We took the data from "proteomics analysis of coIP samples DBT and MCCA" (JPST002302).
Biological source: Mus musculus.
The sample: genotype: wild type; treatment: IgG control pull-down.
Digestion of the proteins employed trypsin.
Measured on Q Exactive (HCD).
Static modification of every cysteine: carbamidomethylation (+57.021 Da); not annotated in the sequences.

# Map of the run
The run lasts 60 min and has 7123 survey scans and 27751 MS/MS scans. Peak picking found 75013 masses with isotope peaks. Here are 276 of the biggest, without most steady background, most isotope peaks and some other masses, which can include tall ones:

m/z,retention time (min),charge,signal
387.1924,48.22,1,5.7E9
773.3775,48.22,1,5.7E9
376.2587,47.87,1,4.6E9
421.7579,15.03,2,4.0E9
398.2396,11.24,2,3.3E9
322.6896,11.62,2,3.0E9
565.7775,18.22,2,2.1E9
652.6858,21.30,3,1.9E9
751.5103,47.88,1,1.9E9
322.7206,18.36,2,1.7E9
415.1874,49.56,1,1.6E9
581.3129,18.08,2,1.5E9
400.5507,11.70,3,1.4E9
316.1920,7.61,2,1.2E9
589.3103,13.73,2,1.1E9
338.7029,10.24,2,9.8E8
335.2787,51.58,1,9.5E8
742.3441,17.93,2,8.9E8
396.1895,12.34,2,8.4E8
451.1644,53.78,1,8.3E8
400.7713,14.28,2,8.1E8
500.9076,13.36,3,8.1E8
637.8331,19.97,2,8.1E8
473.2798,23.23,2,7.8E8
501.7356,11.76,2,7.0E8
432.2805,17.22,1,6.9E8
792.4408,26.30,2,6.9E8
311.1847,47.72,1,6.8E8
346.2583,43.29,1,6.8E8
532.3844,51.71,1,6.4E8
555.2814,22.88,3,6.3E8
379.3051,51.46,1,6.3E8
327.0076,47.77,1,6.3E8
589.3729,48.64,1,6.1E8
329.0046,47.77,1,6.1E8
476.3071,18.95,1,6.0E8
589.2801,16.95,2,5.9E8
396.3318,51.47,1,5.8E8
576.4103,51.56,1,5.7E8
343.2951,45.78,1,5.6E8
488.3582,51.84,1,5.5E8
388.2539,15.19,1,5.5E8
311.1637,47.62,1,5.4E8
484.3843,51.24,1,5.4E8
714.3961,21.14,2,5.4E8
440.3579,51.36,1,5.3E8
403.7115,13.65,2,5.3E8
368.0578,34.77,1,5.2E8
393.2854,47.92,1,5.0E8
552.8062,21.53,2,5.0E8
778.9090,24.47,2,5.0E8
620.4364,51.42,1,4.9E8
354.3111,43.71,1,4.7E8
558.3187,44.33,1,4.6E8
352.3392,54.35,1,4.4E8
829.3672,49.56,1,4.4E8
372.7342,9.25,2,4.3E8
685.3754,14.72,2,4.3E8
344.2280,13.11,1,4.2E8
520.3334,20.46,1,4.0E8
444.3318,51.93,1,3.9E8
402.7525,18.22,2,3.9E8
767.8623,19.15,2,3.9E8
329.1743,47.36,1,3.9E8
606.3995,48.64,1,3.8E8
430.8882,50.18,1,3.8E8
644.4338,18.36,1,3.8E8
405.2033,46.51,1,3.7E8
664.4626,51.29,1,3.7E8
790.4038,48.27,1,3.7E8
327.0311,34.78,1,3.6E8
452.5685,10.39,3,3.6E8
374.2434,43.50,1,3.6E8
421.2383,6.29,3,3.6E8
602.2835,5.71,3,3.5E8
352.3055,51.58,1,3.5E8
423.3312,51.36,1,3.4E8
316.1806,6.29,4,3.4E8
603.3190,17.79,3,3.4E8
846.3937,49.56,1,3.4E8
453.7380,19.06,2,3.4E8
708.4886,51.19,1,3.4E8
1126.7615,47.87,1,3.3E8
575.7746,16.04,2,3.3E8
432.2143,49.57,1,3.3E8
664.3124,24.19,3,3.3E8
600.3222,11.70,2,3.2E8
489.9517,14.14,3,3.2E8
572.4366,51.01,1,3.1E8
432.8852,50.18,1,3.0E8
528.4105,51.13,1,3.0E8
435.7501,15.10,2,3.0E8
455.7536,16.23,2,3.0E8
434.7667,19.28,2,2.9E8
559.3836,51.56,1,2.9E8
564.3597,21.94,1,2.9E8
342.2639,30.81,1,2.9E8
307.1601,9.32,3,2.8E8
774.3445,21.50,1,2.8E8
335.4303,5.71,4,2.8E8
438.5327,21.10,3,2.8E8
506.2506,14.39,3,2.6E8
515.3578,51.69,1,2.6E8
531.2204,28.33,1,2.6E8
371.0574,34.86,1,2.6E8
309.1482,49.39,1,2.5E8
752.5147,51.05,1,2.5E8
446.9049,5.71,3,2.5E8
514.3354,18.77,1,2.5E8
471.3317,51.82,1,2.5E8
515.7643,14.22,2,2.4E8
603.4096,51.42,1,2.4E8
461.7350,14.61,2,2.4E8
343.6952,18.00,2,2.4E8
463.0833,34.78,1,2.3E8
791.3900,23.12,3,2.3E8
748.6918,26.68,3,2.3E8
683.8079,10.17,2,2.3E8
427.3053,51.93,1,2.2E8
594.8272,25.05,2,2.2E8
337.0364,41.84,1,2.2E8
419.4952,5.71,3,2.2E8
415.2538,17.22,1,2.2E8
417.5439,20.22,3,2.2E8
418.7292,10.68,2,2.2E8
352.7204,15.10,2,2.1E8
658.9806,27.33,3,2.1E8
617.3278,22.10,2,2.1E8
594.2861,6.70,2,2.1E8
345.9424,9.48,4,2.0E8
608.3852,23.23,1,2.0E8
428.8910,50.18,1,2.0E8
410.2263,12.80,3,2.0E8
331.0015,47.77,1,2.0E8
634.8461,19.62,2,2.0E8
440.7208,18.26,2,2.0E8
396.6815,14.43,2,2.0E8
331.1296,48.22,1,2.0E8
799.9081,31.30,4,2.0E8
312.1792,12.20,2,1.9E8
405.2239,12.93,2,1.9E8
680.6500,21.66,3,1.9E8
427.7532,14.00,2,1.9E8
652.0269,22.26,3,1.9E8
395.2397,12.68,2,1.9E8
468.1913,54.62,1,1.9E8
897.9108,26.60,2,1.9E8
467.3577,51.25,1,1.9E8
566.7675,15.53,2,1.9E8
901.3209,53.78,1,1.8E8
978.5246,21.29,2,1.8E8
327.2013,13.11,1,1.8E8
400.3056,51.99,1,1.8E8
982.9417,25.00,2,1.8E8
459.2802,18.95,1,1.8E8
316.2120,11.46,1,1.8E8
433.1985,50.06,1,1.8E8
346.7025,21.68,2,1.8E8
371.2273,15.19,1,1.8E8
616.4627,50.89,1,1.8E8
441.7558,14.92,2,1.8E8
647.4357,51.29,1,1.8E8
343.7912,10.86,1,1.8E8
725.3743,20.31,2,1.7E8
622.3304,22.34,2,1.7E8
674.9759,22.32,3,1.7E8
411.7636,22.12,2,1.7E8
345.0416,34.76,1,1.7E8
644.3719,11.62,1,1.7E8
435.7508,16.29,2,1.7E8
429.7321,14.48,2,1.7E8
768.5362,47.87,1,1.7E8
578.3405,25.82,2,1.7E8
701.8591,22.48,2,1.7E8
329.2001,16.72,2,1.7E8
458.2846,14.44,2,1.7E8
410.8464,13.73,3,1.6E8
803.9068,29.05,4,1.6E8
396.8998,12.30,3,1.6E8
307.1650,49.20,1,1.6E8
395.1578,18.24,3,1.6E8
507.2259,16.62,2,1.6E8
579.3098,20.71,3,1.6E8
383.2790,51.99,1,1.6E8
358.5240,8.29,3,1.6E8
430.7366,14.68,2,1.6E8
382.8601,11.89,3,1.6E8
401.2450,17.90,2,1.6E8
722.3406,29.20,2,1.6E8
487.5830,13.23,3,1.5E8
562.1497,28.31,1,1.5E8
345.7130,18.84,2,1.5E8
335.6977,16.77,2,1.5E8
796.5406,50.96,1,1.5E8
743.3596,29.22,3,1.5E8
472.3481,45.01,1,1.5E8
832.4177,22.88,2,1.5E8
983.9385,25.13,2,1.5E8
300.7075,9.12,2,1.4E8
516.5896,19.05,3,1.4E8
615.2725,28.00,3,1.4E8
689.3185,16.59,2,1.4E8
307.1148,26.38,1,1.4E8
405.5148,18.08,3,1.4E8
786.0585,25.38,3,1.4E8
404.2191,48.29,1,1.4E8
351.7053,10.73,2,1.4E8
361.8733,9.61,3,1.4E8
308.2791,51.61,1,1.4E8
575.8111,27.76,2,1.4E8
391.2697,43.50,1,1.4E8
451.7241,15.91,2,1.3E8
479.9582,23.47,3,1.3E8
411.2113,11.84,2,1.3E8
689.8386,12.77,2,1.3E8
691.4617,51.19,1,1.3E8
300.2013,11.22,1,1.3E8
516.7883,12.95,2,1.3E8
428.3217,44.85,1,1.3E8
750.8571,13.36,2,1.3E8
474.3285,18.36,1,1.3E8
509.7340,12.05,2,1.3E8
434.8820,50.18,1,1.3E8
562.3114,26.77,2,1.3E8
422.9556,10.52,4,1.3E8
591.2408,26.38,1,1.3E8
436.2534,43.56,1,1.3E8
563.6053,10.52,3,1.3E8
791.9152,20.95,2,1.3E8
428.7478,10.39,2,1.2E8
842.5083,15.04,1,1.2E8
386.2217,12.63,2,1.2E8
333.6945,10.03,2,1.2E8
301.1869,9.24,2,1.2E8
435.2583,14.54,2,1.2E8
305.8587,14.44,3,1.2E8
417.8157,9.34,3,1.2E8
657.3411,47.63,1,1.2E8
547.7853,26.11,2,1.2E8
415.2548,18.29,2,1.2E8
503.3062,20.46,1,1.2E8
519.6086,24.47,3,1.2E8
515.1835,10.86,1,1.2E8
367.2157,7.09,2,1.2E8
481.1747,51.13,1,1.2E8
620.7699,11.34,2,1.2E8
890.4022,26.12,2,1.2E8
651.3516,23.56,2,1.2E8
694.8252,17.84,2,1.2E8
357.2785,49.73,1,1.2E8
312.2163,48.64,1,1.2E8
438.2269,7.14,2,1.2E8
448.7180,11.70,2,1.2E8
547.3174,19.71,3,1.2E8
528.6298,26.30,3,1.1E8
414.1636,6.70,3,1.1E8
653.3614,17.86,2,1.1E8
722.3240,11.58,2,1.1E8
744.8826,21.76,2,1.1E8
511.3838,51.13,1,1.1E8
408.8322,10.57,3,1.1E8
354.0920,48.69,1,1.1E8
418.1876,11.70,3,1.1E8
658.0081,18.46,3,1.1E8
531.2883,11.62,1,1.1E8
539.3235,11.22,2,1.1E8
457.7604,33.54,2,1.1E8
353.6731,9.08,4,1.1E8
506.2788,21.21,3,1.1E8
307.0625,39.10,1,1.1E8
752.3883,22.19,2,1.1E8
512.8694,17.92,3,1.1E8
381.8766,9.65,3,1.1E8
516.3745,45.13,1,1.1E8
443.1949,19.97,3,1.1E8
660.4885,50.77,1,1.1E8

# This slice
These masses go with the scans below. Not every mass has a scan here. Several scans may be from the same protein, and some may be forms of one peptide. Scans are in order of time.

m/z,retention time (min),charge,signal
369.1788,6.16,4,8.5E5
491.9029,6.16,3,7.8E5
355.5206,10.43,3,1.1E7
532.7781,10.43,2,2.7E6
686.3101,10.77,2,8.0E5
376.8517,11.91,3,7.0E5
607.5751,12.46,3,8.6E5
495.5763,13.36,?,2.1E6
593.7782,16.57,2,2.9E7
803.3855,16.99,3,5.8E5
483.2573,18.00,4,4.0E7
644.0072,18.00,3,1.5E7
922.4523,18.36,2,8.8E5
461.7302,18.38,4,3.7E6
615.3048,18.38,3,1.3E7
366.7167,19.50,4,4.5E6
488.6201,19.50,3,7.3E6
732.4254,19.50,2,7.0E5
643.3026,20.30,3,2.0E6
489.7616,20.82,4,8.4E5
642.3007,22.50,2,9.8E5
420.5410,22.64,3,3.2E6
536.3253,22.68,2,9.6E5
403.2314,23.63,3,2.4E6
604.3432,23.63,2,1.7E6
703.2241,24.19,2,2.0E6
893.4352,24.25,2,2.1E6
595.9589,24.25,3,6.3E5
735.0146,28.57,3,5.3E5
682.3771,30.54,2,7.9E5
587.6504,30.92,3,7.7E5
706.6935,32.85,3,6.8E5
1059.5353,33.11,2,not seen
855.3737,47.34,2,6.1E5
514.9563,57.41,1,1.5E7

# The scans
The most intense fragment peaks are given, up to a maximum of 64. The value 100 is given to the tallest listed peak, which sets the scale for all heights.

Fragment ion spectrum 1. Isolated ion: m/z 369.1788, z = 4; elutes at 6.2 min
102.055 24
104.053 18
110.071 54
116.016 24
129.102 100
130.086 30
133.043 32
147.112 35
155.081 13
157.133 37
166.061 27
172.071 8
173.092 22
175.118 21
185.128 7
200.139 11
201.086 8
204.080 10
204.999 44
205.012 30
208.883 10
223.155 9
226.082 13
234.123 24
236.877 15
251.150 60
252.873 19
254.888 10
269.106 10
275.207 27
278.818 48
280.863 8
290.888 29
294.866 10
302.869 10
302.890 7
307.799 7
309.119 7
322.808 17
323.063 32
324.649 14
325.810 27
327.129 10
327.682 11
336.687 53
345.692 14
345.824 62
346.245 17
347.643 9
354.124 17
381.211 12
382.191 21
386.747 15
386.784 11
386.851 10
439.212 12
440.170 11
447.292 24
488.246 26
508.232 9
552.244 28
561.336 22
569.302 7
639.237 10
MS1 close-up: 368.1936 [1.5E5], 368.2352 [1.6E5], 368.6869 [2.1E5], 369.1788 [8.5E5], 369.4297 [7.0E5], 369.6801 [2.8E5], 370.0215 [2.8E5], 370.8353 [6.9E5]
Best match: IHMGNCAENTAKK
Certainty: near certain
Runners-up: none
From: Acetyl-CoA acetyltransferase, mitochondrial (Acat1, Q8QZT1)
Annotation: imm E 102.06, imm M 104.05, imm H 110.07, y1-H2O 129.10, y1-NH3 130.09, imm C(cam) 133.04, y1 147.11, a2 223.16, b2 251.15, y2 275.21, y6-H2O(2+) 336.69, y6(2+) 345.69, y3 346.25, y7(2+) 381.21, b3 382.19, b4 439.21, int(HMGN) 440.17, y4 447.29, y5 561.34

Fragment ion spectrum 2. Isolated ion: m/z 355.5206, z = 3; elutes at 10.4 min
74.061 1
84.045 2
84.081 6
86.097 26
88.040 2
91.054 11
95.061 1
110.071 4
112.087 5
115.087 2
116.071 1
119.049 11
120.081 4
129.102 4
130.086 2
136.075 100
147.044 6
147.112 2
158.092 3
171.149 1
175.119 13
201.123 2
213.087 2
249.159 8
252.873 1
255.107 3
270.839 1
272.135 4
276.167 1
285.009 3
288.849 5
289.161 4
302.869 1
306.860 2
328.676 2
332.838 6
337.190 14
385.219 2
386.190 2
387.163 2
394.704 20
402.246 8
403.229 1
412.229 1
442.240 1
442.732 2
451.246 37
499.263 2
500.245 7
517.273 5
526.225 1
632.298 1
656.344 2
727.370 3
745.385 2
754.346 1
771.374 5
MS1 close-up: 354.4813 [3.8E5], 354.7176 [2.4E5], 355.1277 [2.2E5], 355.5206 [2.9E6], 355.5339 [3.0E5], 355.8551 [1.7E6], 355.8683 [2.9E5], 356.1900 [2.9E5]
Best match: YLDRDLNR
Certainty: near certain
Runners-up: none
From: N-acyl-aromatic-L-amino acid amidohydrolase (carboxylate-forming) (Acy3, Q91XE4)
Annotation: imm L/I 86.10, imm D 88.04, imm R-NH3 112.09, imm Y 136.08, y1-NH3 158.09, y1 175.12, a2 249.16, y2-NH3 272.14, y2 289.16, y5-NH3(2+) 328.68, y5(2+) 337.19, y3-NH3 385.22, y6-NH3(2+) 386.19, int(DRD) 387.16, y6(2+) 394.70, y3 402.25, y7-H2O(2+) 442.24, y7-NH3(2+) 442.73, y7(2+) 451.25, y4-H2O 499.26, y4-NH3 500.25, y4 517.27, y5-NH3 656.34, y6-NH3 771.37

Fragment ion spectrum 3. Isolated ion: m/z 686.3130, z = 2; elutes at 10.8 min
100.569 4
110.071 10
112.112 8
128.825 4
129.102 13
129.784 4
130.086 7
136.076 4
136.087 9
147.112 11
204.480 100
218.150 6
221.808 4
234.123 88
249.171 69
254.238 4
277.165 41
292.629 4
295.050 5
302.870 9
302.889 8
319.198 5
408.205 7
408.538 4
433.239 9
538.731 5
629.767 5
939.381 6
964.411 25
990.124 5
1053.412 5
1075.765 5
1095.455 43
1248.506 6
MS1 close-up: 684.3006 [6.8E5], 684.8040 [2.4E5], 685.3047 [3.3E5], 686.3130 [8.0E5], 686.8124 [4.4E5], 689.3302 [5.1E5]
Best match: [Delta:H(2)C(2)]-IHMGNCAENTAK
Certainty: likely
Runners-up: none
From: Acetyl-CoA acetyltransferase, mitochondrial (Acat1, Q8QZT1), if the peptide is right
Annotation: imm H 110.07, a1 112.11, y1-H2O 129.10, y1-NH3 130.09, y1 147.11, y2 218.15, a2 249.17, b2 277.17, y3 319.20, b3 408.21, y4 433.24, b8 939.38, y9 964.41, b9 1053.41, y10 1095.46

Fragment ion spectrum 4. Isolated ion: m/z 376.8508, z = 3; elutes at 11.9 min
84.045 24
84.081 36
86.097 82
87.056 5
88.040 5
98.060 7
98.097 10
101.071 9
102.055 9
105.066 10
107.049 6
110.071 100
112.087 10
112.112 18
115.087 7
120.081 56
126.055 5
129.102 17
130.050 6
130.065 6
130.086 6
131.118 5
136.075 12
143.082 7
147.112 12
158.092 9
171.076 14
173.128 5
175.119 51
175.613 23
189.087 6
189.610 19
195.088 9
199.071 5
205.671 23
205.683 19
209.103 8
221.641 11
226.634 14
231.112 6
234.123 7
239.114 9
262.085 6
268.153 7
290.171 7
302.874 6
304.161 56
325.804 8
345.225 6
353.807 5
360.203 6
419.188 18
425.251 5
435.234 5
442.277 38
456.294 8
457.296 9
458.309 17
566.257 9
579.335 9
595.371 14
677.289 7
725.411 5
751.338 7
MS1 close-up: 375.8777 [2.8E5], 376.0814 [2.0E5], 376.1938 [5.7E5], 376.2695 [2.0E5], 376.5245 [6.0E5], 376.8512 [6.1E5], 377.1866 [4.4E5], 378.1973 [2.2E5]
Best match: [Delta:H(2)C(2)]-ITHGQFDER
Certainty: very likely
Runners-up: none
From: Creatine kinase S-type, mitochondrial (Ckmt2, Q6P8J7)
Annotation: imm E-H2O 84.05, imm L/I 86.10, imm D 88.04, imm Q 101.07, imm E 102.06, imm H 110.07, imm R-NH3 112.09, a1 112.11, imm F 120.08, y1-NH3 158.09, y1 175.12, b3(2+) 189.61, int(HG) 195.09, int(TH) 239.11, y2 304.16, b3-H2O 360.20, y3 419.19, b4 435.23, y4 566.26, y5-NH3 677.29, y6 751.34

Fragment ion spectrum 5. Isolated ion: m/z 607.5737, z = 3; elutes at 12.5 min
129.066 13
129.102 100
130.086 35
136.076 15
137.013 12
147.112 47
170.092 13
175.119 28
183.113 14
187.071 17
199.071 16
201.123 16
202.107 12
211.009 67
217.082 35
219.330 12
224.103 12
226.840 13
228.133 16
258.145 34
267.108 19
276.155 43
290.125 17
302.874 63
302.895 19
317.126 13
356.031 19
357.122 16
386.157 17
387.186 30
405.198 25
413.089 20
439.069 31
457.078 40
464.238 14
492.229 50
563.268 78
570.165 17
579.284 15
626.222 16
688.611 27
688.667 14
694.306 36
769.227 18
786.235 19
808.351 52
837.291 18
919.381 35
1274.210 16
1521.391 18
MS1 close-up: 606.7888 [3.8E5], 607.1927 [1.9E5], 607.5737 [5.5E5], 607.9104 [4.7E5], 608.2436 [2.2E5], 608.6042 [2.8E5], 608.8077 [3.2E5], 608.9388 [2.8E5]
Best match: EHHLSEVQNMASEEK plus an iron(III) ion in place of three protons (+52.911 Da), site not determined
Certainty: very likely
Runners-up: none
From: Isocitrate dehydrogenase [NAD] subunit, mitochondrial (Idh3b, Q91VA7)
Annotation: y1-H2O 129.10, y1-NH3 130.09, y1 147.11, int(LS-H2O) 183.11, int(SE-H2O) 199.07, int(LS) 201.12, int(SE) 217.08, int(VQ) 228.13, y2-H2O 258.15, y2 276.16, int(NMA) 317.13, y3-H2O 387.19, y3 405.20, b3-H2O 439.07, b3 457.08, y4 492.23, y5 563.27, b4 570.17, y6 694.31, b6 786.24, y7 808.35, y8-NH3 919.38

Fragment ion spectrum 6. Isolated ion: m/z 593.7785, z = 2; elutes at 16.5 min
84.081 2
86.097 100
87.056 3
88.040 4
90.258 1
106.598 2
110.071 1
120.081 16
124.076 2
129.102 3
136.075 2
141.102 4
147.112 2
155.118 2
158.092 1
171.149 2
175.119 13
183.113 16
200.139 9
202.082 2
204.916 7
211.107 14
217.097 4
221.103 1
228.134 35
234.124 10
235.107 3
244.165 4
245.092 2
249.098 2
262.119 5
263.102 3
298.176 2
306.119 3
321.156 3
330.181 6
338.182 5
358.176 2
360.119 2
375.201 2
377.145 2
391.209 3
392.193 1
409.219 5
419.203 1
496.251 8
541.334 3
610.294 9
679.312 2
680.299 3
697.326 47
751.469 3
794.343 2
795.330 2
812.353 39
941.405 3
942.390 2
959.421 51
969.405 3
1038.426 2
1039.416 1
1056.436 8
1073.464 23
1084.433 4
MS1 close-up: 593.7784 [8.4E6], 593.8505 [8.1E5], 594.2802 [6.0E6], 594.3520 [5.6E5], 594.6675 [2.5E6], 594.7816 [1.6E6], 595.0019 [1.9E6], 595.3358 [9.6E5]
Best match: INFDSNSAYR
Certainty: near certain
Runners-up: none
From: Succinate--CoA ligase [ADP-forming] subunit beta, mitochondrial (Sucla2, Q9Z2I9)
Annotation: imm L/I 86.10, imm N 87.06, imm D 88.04, imm F 120.08, imm Y 136.08, y1-NH3 158.09, y1 175.12, a2 200.14, int(SN) 202.08, b2-NH3 211.11, b2 228.13, int(NF-CO) 234.12, int(AY) 235.11, int(NF) 262.12, int(FD) 263.10, y2-NH3 321.16, y2 338.18, b3-NH3 358.18, b3 375.20, int(NFD) 377.15, y3-H2O 391.21, y3-NH3 392.19, y3 409.22, y4 496.25, y5 610.29, y6-H2O 679.31, y6-NH3 680.30, y6 697.33, y7-H2O 794.34, y7-NH3 795.33, y7 812.35, y8-H2O 941.41, y8-NH3 942.39, y8 959.42, y9-NH3 1056.44, y9 1073.46

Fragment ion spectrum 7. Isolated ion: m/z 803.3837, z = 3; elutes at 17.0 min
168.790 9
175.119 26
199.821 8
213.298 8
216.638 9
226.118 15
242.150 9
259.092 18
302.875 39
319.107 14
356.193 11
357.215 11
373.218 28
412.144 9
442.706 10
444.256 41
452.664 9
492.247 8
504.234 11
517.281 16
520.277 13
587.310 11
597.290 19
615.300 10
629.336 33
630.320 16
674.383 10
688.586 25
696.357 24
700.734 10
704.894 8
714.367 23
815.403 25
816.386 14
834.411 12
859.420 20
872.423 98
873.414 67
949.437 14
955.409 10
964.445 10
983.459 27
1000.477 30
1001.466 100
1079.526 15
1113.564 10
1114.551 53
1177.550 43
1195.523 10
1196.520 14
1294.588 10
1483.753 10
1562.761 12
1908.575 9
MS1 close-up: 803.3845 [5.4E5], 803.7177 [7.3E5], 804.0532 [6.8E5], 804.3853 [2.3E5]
Best match: EEVKEVYM[Oxidation]GNVIQ[Deamidated]GGEGQAPTR
Certainty: long shot
Runners-up: EEVKEVYM[Oxidation]GNVIQGGEGQ[Deamidated]APTR - long shot
The peaks do not settle the modification site.
From: Acetyl-CoA acetyltransferase, mitochondrial (Acat1, Q8QZT1), if the peptide is right
Annotation under the best match: y1 175.12, b2 259.09, int(M[Oxidation]GN) 319.11, y3-NH3 356.19, int(EVK) 357.22, y3 373.22, y4 444.26, int(KEVY) 520.28, b5-H2O 597.29, b5 615.30, y6 629.34, b6-H2O 696.36, b6 714.37, y8 815.40, b7-H2O 859.42, y9 872.42, y10-H2O 983.46, y10 1001.47, y11 1114.55, b10 1195.52, b10 13C 1196.52, b11 1294.59

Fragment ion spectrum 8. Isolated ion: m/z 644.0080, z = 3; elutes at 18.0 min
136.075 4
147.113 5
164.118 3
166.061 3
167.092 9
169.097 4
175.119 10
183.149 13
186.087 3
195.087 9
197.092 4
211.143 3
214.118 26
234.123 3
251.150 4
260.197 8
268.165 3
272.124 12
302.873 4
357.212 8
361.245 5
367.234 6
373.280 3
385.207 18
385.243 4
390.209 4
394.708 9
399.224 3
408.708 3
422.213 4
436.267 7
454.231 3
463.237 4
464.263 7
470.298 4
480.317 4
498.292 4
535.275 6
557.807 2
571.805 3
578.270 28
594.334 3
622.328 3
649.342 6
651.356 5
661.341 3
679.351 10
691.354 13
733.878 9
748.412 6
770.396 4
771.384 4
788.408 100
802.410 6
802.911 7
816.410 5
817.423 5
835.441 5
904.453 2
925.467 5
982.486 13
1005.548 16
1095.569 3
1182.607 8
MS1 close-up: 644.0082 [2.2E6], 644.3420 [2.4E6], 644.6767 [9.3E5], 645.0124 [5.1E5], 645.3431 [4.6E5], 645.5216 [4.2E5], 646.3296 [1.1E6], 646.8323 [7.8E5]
Best match: VNIHGGAVSLGHPIGMSGAR
Certainty: near certain
Runners-up: none
From: Acetyl-CoA acetyltransferase, mitochondrial (Acat1, Q8QZT1)
Annotation: int(HG-CO) 167.09, y1 175.12, int(PI-CO) 183.15, int(GGA) 186.09, int(HG) 195.09, b2-NH3 197.09, int(PI) 211.14, b2 214.12, int(IH) 251.15, int(PIG) 268.17, int(VSLG) 357.21, y4 390.21, y8(2+) 394.71, int(NIHG) 422.21, a4 436.27, y9-H2O(2+) 454.23, y9(2+) 463.24, b4 464.26, y17(3+) 535.28, b12(2+) 571.81, y6 578.27, b7 649.34, y7 691.35, y16(2+) 733.88, b8 748.41, y8-H2O 770.40, y8-NH3 771.38, y8 788.41, y17(2+) 802.41, y17(2+) 13C 802.91, b9-H2O 817.42, b9 835.44, y9 925.47, y10 982.49, b11 1005.55, y11 1095.57, y12 1182.61

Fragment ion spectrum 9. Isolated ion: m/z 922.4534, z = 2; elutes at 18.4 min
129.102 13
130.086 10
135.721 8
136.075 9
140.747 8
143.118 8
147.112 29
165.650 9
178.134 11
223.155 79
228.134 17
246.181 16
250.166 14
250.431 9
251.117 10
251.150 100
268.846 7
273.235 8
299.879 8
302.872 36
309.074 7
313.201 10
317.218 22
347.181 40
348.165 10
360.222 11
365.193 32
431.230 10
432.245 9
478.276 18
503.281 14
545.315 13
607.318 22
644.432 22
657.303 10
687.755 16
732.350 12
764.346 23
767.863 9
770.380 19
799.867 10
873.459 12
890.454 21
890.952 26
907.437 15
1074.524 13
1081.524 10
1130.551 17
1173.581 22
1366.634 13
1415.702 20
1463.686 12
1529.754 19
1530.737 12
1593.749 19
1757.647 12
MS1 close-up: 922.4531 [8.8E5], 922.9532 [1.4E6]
Best match: HLNLEYHSSM[Oxidation]IADAVK
Certainty: near certain
Runners-up: none
From: Isocitrate dehydrogenase [NAD] subunit, mitochondrial (Idh3b, Q91VA7)
Annotation: y1-H2O 129.10, y1-NH3 130.09, imm Y 136.08, y1 147.11, a2 223.16, int(LN) 228.13, y2 246.18, b2 251.15, y3 317.22, b3-H2O 347.18, b3-NH3 348.17, b3 365.19, y4 432.25, b4 478.28, y5 503.28, b5 607.32, b13(2+) 764.35, b6 770.38, b14(2+) 799.87, p-CH4SO(2+) 890.45, p-CH4SO(2+) 13C 890.95, b7 907.44, y10 1074.52, y11-CH4SO 1173.58, y12 1366.63, b13-CH4SO 1463.69, y14-CH4SO 1529.75, y14 1593.75

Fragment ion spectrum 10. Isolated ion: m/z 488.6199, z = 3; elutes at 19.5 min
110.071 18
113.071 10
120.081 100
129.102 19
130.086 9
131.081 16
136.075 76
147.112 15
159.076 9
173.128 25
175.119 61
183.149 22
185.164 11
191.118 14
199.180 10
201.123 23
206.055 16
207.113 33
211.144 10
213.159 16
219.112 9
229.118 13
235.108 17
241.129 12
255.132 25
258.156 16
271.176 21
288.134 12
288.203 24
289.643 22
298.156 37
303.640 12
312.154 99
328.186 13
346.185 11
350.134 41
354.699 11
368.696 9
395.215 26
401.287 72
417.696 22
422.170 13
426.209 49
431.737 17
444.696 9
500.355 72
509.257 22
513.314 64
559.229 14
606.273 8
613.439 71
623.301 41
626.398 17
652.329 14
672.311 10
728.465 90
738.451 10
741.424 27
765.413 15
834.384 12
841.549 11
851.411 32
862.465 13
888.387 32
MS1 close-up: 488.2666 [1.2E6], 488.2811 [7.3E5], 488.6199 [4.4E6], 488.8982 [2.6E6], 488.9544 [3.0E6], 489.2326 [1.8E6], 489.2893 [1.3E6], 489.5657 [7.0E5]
Best match: TRHNNLDLVIIR
Certainty: near certain
Runners-up: none
From: Isocitrate dehydrogenase [NAD] subunit, mitochondrial (Idh3b, Q91VA7)
Annotation: imm H 110.07, y1 175.12, int(LV-CO) 185.16, int(LD-CO) 201.12, int(LV) 213.16, int(LD) 229.12, b2-NH3 241.13, b4(2+) 255.13, b2 258.16, y2-NH3 271.18, y2 288.20, b5-NH3(2+) 303.64, b5(2+) 312.15, int(DLV) 328.19, b6(2+) 368.70, b3 395.22, y3 401.29, b7-NH3(2+) 417.70, b7(2+) 426.21, y4 500.36, b4 509.26, b5-NH3 606.27, y5 613.44, b5 623.30, y6 728.47, b7-NH3 834.38, y7 841.55, b7 851.41
Likely also present: GTFASLSELHCDK/3 at m/z 488.90, with y1 147.11, b2 159.08, y3 422.17, y4 559.23, y5 672.31, y7 888.39

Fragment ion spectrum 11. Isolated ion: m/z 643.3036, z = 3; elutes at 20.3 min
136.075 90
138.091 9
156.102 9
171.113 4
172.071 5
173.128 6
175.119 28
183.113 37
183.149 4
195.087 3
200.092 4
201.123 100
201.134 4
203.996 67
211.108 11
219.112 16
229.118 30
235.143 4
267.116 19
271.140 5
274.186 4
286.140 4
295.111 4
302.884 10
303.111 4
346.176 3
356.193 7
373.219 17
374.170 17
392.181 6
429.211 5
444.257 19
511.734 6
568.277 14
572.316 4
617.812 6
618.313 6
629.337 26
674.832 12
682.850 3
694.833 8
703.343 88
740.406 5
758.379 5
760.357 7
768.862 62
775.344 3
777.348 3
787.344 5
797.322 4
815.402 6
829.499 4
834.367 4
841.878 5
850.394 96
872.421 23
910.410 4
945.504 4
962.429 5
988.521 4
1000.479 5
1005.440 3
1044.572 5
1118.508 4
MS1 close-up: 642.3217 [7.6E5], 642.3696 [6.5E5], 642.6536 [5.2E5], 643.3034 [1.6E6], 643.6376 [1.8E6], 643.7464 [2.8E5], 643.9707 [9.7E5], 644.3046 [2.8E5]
Best match: unidentified

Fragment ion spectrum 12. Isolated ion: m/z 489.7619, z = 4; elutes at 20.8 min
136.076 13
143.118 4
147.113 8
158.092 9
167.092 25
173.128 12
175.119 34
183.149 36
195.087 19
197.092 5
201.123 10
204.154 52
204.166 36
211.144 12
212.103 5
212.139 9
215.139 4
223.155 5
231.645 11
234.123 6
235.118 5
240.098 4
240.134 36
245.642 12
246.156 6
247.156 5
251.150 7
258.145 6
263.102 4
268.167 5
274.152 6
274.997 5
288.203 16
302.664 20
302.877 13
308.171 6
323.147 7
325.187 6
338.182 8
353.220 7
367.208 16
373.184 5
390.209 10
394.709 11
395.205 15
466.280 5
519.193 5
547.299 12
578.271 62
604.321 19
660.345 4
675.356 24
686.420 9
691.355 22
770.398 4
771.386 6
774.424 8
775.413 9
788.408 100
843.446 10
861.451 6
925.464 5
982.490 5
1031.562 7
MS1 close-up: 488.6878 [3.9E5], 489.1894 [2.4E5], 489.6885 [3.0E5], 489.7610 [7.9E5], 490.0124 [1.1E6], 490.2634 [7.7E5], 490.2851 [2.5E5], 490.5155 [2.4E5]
Against scan 8, the neutral mass is about 26.02 Da heavier. The peaks in common include scan 8's y1, y4, y6, y7, y8, y8(2+), y9 and y10. Moved by the same mass: that scan's b2 to 240.13, b7 to 675.36, b8 to 774.42, b9 to 861.45, b11 to 1031.56.
Best match: [Delta:H(2)C(2)]-VNIHGGAVSLGHPIGMSGAR
Certainty: very likely
Runners-up: none
From: Acetyl-CoA acetyltransferase, mitochondrial (Acat1, Q8QZT1)
Annotation: y1-NH3 158.09, int(HG-CO) 167.09, int(SL-CO) 173.13, y1 175.12, int(PI-CO) 183.15, int(HG) 195.09, int(SL) 201.12, int(PI) 211.14, a2 212.14, int(IH-CO) 223.16, int(HP) 235.12, b2 240.13, b4(2+) 245.64, y2 246.16, int(IH) 251.15, int(AVS) 258.15, int(PIG) 268.17, b5(2+) 274.15, b6(2+) 302.66, int(IHG) 308.17, int(HGGA) 323.15, b7(2+) 338.18, b3 353.22, y4-NH3 373.18, y4 390.21, y8(2+) 394.71, int(SLGH) 395.21, b5 547.30, y6 578.27, b6 604.32, b7 675.36, y7 691.36, y8-H2O 770.40, y8-NH3 771.39, b8 774.42, y8 788.41, b9-H2O 843.45, b9 861.45, y9 925.46, y10 982.49, b11 1031.56

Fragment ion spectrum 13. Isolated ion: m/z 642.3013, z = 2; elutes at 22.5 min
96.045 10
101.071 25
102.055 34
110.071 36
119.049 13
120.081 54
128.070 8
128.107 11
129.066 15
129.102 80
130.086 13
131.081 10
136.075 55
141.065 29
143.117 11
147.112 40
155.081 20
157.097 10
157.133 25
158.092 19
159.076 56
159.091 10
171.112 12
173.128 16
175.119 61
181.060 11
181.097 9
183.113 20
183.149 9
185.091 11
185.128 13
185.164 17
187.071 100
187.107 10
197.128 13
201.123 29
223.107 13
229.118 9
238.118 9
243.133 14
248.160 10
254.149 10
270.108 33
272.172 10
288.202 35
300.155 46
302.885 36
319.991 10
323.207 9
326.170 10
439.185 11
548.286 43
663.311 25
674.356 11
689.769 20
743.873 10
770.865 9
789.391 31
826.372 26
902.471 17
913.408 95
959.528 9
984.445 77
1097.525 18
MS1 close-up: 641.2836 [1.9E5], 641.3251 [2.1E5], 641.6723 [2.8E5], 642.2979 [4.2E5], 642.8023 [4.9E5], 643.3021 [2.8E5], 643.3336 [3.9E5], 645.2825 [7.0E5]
Best match: GELASYDMQ[Deamidated]LR
Certainty: near certain
Runners-up: none
From: Isocitrate dehydrogenase [NAD] subunit, mitochondrial (Idh3b, Q91VA7)
Annotation: imm E 102.06, imm Y 136.08, int(LA-CO) 157.13, y1-NH3 158.09, a2 159.08, y1 175.12, int(LA) 185.13, b2 187.07, int(EL) 243.13, y2 288.20, b3 300.16, y4 548.29, y5 663.31, y6 826.37, y7 913.41, y8 984.45, y9 1097.53

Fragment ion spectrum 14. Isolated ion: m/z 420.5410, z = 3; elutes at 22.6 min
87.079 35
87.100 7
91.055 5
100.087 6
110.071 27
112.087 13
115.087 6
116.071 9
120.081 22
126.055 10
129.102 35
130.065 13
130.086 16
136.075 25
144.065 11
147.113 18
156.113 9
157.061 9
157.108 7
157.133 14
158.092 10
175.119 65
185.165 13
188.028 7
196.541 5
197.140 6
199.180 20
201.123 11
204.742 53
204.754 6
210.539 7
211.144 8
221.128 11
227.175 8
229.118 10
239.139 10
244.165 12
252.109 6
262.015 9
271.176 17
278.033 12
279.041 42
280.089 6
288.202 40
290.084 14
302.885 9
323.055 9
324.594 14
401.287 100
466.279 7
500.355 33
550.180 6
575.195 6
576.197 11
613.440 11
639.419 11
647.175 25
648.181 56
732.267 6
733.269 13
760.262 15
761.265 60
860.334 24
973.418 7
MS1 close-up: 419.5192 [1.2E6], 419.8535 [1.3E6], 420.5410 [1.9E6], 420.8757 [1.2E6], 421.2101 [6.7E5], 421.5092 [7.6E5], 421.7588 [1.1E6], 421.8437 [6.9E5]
Relative to scan 10, this peptide measures about 204.24 Da lighter. Recurring here: scan 10's y1, y2, y3, y4 and y5. Moved by the same mass: that scan's b7 to 647.18 (b5 here).
Best match: HNNLDLVIIR, carrying an iron(III) ion in place of three protons (+52.911 Da) at an undetermined site
Certainty: very likely
Runners-up: none
From: Isocitrate dehydrogenase [NAD] subunit, mitochondrial (Idh3b, Q91VA7)
Annotation: imm H 110.07, imm R-NH3 112.09, y1-H2O 157.11, y1-NH3 158.09, y1 175.12, b2 252.11, y2-NH3 271.18, y2 288.20, y3 401.29, y4 500.36, y5 613.44, b5 647.18, a6 732.27, b6 760.26

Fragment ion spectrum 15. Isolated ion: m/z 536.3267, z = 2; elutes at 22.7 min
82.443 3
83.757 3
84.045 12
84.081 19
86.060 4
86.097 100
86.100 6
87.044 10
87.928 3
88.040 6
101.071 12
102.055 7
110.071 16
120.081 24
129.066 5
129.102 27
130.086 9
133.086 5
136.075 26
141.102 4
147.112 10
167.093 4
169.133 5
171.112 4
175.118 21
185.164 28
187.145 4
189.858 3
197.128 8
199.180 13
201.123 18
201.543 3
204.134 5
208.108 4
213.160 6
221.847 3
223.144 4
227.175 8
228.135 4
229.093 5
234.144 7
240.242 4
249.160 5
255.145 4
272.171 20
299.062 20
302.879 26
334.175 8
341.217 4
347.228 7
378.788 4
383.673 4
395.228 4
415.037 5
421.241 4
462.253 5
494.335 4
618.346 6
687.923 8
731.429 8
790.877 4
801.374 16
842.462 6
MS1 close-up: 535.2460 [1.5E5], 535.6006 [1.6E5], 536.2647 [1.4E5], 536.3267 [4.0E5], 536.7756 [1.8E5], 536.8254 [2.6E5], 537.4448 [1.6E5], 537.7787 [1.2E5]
Best match: LVQLGVDLSK
Certainty: near certain
Runners-up: none
From: Transcription termination factor 3, mitochondrial (Mterf3, Q8R3J4)
Annotation: imm Q-NH3 84.05, imm K-NH3 84.08, imm L/I 86.10, imm D 88.04, imm Q 101.07, y1-H2O 129.10, y1-NH3 130.09, y1 147.11, a2 185.16, b2 213.16, y2 234.14, b3 341.22, y3 347.23, y8-H2O(2+) 421.24, y4 462.25, y6 618.35, y7 731.43, y8-NH3 842.46

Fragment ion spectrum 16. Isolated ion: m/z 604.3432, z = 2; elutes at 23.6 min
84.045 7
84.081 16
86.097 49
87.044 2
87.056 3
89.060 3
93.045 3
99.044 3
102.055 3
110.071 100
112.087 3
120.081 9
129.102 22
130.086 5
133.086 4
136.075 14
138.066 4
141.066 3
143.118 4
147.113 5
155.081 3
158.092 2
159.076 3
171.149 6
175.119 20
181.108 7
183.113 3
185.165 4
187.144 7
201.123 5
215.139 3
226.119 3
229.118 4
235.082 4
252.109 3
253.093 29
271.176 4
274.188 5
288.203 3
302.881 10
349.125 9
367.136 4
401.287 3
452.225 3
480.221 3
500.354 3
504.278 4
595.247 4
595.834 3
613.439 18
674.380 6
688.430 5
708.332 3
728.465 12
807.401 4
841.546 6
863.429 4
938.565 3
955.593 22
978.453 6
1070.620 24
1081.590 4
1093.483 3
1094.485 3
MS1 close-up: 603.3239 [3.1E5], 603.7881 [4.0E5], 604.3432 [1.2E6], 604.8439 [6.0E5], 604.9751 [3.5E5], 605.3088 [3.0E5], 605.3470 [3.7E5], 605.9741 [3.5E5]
Against scan 14, this peptide measures about 51.93 Da lighter. The peaks in common include scan 14's y1, y2, y3, y4 and y5. Moved by the same mass: that scan's b5 to 595.25, b6 to 708.33.
Best match: HN[Deamidated]NLDLVIIR
Certainty: near certain
Runners-up: none
From: Isocitrate dehydrogenase [NAD] subunit, mitochondrial (Idh3b, Q91VA7)
Annotation: imm L/I 86.10, imm N 87.06, imm H 110.07, imm R-NH3 112.09, y1-NH3 158.09, y1 175.12, int(LD-CO) 201.12, int(LD) 229.12, b2-H2O 235.08, b2 253.09, y2-NH3 271.18, y2 288.20, b3-H2O 349.13, b3 367.14, y3 401.29, a4 452.23, b4 480.22, y4 500.35, b5 595.25, p-NH3(2+) 595.83, y5 613.44, b6 708.33, y6 728.47, b7 807.40, y7 841.55, y8-NH3 938.57, y8 955.59, y9 1070.62

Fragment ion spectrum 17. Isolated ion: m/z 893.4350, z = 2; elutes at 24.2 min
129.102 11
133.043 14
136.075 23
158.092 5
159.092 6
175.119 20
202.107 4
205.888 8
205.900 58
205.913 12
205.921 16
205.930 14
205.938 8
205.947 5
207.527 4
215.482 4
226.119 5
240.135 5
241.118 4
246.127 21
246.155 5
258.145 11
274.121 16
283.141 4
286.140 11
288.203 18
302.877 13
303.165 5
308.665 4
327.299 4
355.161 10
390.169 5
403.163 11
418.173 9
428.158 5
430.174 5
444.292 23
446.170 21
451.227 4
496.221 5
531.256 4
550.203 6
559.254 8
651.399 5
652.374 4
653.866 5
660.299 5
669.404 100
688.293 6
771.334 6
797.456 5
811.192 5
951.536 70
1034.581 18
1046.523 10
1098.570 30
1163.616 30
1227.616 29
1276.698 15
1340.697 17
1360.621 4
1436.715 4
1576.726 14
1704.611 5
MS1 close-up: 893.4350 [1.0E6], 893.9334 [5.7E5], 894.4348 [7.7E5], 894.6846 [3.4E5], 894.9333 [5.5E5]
Best match: N[Deamidated]GICLEM[Oxidation]GPQPQGVLR
Certainty: near certain
Runners-up: none
From: N-acyl-aromatic-L-amino acid amidohydrolase (carboxylate-forming) (Acy3, Q91XE4)
Annotation: imm C(cam) 133.04, y1-NH3 158.09, y1 175.12, int(PQ) 226.12, int(IC-CO) 246.13, a3 258.15, int(IC) 274.12, int(GPQ) 283.14, b3 286.14, y2 288.20, int(LEM[Oxidation]) 390.17, int(CLE) 403.16, a4 418.17, b4-H2O 428.16, int(M[Oxidation]GPQ) 430.17, y4 444.29, b4 446.17, int(PQPQ) 451.23, a5 531.26, int(CLEM[Oxidation]) 550.20, b5 559.25, y6-NH3 652.37, a6 660.30, y6 669.40, b6 688.29, b7-CH4SO 771.33, y7 797.46, y9 951.54, y10 1098.57, y11-CH4SO 1163.62, y11 1227.62, y12-CH4SO 1276.70, y12 1340.70

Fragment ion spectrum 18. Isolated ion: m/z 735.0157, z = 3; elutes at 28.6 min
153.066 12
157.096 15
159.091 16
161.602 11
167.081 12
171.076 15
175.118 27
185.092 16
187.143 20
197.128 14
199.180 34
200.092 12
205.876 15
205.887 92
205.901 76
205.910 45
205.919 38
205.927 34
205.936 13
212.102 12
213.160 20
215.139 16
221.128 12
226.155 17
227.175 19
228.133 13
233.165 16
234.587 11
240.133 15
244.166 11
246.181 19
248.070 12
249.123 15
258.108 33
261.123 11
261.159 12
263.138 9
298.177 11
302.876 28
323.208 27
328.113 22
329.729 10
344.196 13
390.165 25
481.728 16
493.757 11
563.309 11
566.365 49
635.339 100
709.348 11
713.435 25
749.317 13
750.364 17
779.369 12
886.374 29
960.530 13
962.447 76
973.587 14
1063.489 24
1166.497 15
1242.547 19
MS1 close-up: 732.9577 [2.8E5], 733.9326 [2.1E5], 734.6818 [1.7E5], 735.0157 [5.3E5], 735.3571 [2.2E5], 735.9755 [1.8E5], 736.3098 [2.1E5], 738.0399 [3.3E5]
Best match: SCTLTFLGSTATPDDPYEVK with an M+1 precursor
Certainty: very likely
Runners-up: none
From: N-acyl-aromatic-L-amino acid amidohydrolase (carboxylate-forming) (Acy3, Q91XE4)
Annotation: y2 246.18, b2 248.07, y8(2+) 481.73, y5 635.34, y6 750.36, y8 962.45, y9 1063.49

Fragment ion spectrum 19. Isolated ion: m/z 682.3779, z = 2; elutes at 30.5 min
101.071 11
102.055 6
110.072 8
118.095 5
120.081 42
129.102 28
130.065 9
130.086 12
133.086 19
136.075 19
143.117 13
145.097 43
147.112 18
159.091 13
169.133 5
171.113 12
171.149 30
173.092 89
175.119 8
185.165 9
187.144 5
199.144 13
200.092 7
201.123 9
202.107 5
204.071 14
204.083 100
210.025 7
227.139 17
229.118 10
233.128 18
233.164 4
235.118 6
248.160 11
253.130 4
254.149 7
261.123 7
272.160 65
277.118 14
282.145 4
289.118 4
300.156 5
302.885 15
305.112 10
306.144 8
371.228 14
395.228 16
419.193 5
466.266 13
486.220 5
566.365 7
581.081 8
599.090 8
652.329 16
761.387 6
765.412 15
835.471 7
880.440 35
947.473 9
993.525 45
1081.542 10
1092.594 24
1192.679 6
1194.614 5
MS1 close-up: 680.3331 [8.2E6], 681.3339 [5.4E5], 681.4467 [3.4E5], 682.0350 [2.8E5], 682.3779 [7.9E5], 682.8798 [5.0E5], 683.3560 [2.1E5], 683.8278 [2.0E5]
Best match: TAVVIDLGEAFTK
Certainty: near certain
Runners-up: none
From: Actin-related protein 10 (Actr10, Q9QZB7)
Annotation: imm E 102.06, imm F 120.08, y1-H2O 129.10, y1-NH3 130.09, int(AV-CO) 143.12, a2 145.10, y1 147.11, int(AV) 171.11, int(VV-CO) 171.15, b2 173.09, int(VV) 199.14, int(ID-CO) 201.12, int(ID) 229.12, y2 248.16, b3-H2O 254.15, b3 272.16, int(LGE-H2O) 282.15, int(LGE) 300.16, b4 371.23, y3 395.23, y4 466.27, y6 652.33, y7 765.41, y8 880.44, y9 993.53, y10 1092.59

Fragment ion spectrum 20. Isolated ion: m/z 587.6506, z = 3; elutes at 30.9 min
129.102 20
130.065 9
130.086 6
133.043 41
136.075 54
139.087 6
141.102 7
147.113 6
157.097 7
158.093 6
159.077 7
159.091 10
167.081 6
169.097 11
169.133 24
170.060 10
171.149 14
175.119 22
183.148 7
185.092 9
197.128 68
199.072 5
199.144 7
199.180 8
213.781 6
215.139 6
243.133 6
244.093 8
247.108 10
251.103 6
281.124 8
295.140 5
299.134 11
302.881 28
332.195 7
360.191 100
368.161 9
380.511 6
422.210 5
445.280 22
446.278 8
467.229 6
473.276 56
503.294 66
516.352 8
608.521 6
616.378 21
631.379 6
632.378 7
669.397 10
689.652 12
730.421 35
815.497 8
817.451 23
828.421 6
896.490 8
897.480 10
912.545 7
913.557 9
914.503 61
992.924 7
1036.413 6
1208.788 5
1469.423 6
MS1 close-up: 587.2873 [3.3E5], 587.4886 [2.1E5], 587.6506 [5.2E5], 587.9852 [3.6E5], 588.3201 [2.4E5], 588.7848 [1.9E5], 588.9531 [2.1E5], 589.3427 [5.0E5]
Best match: [Delta:H(2)C(2)]-LGYILTCPSNLGTGLR
Certainty: very likely
Runners-up: none
From: Creatine kinase S-type, mitochondrial (Ckmt2, Q6P8J7) (or a close relative)
Annotation: imm C(cam) 133.04, imm Y 136.08, int(PS-CO) 157.10, y1-NH3 158.09, int(GT) 159.08, int(PS-H2O) 167.08, a2 169.13, y1 175.12, int(PS) 185.09, b2 197.13, int(LT) 215.14, int(PSN-H2O) 281.12, int(PSN) 299.13, a3 332.20, b3 360.19, a4 445.28, b4 473.28, y5 503.29, y6 616.38, b6-H2O 669.40, y7 730.42, y8 817.45, y9-H2O 896.49, y9-NH3 897.48, y9 914.50

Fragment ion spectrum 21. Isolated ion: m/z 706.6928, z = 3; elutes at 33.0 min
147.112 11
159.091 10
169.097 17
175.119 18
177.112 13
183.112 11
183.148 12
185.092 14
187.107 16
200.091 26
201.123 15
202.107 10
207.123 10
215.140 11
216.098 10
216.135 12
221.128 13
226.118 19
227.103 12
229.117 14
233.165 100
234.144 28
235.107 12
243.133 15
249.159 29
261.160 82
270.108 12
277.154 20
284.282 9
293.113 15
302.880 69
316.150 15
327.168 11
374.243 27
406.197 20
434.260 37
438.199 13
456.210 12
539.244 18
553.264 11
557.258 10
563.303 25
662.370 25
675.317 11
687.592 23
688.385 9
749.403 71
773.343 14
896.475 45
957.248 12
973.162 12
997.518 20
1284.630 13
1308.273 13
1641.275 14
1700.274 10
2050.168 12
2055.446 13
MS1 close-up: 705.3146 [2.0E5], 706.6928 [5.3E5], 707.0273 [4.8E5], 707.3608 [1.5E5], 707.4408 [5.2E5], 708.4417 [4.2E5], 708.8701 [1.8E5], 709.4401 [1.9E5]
Best match: LFLYEPAGTETFSVESISK
Certainty: near certain
Runners-up: none
From: N-acyl-aromatic-L-amino acid amidohydrolase (carboxylate-forming) (Acy3, Q91XE4)
Annotation: y1 147.11, int(PA) 169.10, int(SI-H2O) 183.11, int(SV) 187.11, int(SI) 201.12, y2-H2O 216.14, int(PAG) 226.12, int(EP) 227.10, int(VE) 229.12, a2 233.17, y2 234.14, int(FS) 235.11, int(LY-CO) 249.16, b2 261.16, int(LY) 277.15, int(YE) 293.11, int(SVE) 316.15, int(PAGT) 327.17, b3 374.24, int(LYE) 406.20, y4 434.26, int(PAGTE) 456.21, int(FLYE) 553.26, int(PAGTET) 557.26, y5 563.30, y6 662.37, y7 749.40, y8 896.48, y9 997.52, y12 1284.63

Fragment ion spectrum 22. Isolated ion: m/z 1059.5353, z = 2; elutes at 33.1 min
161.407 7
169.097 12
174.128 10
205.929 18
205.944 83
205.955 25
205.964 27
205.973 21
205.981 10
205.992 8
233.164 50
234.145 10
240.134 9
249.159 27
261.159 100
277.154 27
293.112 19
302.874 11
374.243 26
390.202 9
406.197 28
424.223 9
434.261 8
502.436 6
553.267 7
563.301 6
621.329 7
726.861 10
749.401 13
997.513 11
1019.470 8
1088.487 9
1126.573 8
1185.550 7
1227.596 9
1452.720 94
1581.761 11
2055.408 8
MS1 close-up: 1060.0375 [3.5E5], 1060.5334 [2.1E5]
The same neutral mass as scan 21, at another charge and at about the same time. Shared peaks include scan 21's b2, b3, y2, y4, y5, y7 and y9.
Best match: LFLYEPAGTETFSVESISK
Certainty: near certain
Runners-up: none
From: N-acyl-aromatic-L-amino acid amidohydrolase (carboxylate-forming) (Acy3, Q91XE4)
Annotation: int(PA) 169.10, a2 233.16, y2 234.15, int(LY-CO) 249.16, b2 261.16, int(LY) 277.15, int(YE) 293.11, b3 374.24, int(LYE) 406.20, int(FLY) 424.22, y4 434.26, int(FLYE) 553.27, y5 563.30, y14(2+) 726.86, y7 749.40, y9 997.51, y10 1126.57, y11 1227.60, y14 1452.72, y15 1581.76

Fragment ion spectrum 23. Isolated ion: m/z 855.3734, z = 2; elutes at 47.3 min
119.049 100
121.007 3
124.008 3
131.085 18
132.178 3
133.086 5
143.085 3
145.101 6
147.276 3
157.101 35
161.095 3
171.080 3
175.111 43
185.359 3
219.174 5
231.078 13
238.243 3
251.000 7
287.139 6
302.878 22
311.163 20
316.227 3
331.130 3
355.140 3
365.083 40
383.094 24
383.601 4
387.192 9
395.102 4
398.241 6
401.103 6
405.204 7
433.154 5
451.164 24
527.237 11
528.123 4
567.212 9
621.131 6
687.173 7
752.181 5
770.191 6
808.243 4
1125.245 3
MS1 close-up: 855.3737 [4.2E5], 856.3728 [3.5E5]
Best match: not identified

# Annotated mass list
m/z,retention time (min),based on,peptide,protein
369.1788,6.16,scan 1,IHMGNCAENTAKK,Acat1
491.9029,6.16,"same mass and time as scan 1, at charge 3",IHMGNCAENTAKK,Acat1
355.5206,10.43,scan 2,YLDRDLNR,Acy3
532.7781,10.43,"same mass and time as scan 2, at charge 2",YLDRDLNR,Acy3
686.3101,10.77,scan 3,[Delta:H(2)C(2)]-IHMGNCAENTAK (uncertain),"Acat1, if the peptide is right"
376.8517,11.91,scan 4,[Delta:H(2)C(2)]-ITHGQFDER,Ckmt2
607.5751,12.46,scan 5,"EHHLSEVQNMASEEK plus an iron(III) ion in place of three protons (+52.911 Da), site not determined",Idh3b
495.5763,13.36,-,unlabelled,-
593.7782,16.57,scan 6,INFDSNSAYR,Sucla2
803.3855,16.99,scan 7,EEVKEVYM[Oxidation]GNVIQ[Deamidated]GGEGQAPTR (only a guess),"Acat1, if the peptide is right"
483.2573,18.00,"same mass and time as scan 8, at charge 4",VNIHGGAVSLGHPIGMSGAR,Acat1
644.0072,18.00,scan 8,VNIHGGAVSLGHPIGMSGAR,Acat1
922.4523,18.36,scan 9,HLNLEYHSSM[Oxidation]IADAVK,Idh3b
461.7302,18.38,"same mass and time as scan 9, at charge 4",HLNLEYHSSM[Oxidation]IADAVK,Idh3b
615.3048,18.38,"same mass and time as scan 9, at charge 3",HLNLEYHSSM[Oxidation]IADAVK,Idh3b
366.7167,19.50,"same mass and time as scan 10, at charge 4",TRHNNLDLVIIR,Idh3b
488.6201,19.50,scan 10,TRHNNLDLVIIR,Idh3b
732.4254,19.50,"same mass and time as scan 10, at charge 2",TRHNNLDLVIIR,Idh3b
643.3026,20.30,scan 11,unlabelled,-
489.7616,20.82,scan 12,[Delta:H(2)C(2)]-VNIHGGAVSLGHPIGMSGAR,Acat1
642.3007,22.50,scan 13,GELASYDMQ[Deamidated]LR,Idh3b
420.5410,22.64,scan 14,"HNNLDLVIIR, carrying an iron(III) ion in place of three protons (+52.911 Da) at an undetermined site",Idh3b
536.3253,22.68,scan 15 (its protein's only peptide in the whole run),LVQLGVDLSK,Mterf3 (rests on one peptide)
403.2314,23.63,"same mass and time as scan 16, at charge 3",HN[Deamidated]NLDLVIIR,Idh3b
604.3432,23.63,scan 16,HN[Deamidated]NLDLVIIR,Idh3b
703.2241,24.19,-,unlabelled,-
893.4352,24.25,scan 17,N[Deamidated]GICLEM[Oxidation]GPQPQGVLR,Acy3
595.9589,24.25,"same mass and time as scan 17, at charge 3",N[Deamidated]GICLEM[Oxidation]GPQPQGVLR,Acy3
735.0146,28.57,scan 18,SCTLTFLGSTATPDDPYEVK with an M+1 precursor,Acy3
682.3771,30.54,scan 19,TAVVIDLGEAFTK,Actr10
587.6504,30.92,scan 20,[Delta:H(2)C(2)]-LGYILTCPSNLGTGLR,Ckmt2 (or a close relative)
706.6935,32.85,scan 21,LFLYEPAGTETFSVESISK,Acy3
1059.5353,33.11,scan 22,LFLYEPAGTETFSVESISK,Acy3
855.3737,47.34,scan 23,unlabelled,-
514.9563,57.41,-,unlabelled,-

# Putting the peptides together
- Scans 1, 8 and 12: 2 peptides of Acetyl-CoA acetyltransferase, mitochondrial (Acat1, Q8QZT1). These scans cover residues 188-200 and 371-390 of its 424 residues. Scans 3 and 7 may belong here too.
- Scans 2, 17, 18, 21 and 22: 4 peptides of N-acyl-aromatic-L-amino acid amidohydrolase (carboxylate-forming) (Acy3, Q91XE4). These scans cover residues 64-91 and 153-187 of its 318 residues.
- Scans 4 and 20: 2 peptides of Creatine kinase S-type, mitochondrial (Ckmt2, Q6P8J7). These scans cover residues 150-158 and 311-326 of its 419 residues. 1 of the peptides could also come from a close relative.
- Scans 5, 9, 10, 13, 14 and 16: 5 peptides of Isocitrate dehydrogenase [NAD] subunit, mitochondrial (Idh3b, Q91VA7). These scans cover residues 81-95, 122-132, 152-163 and 334-349 of its 384 residues.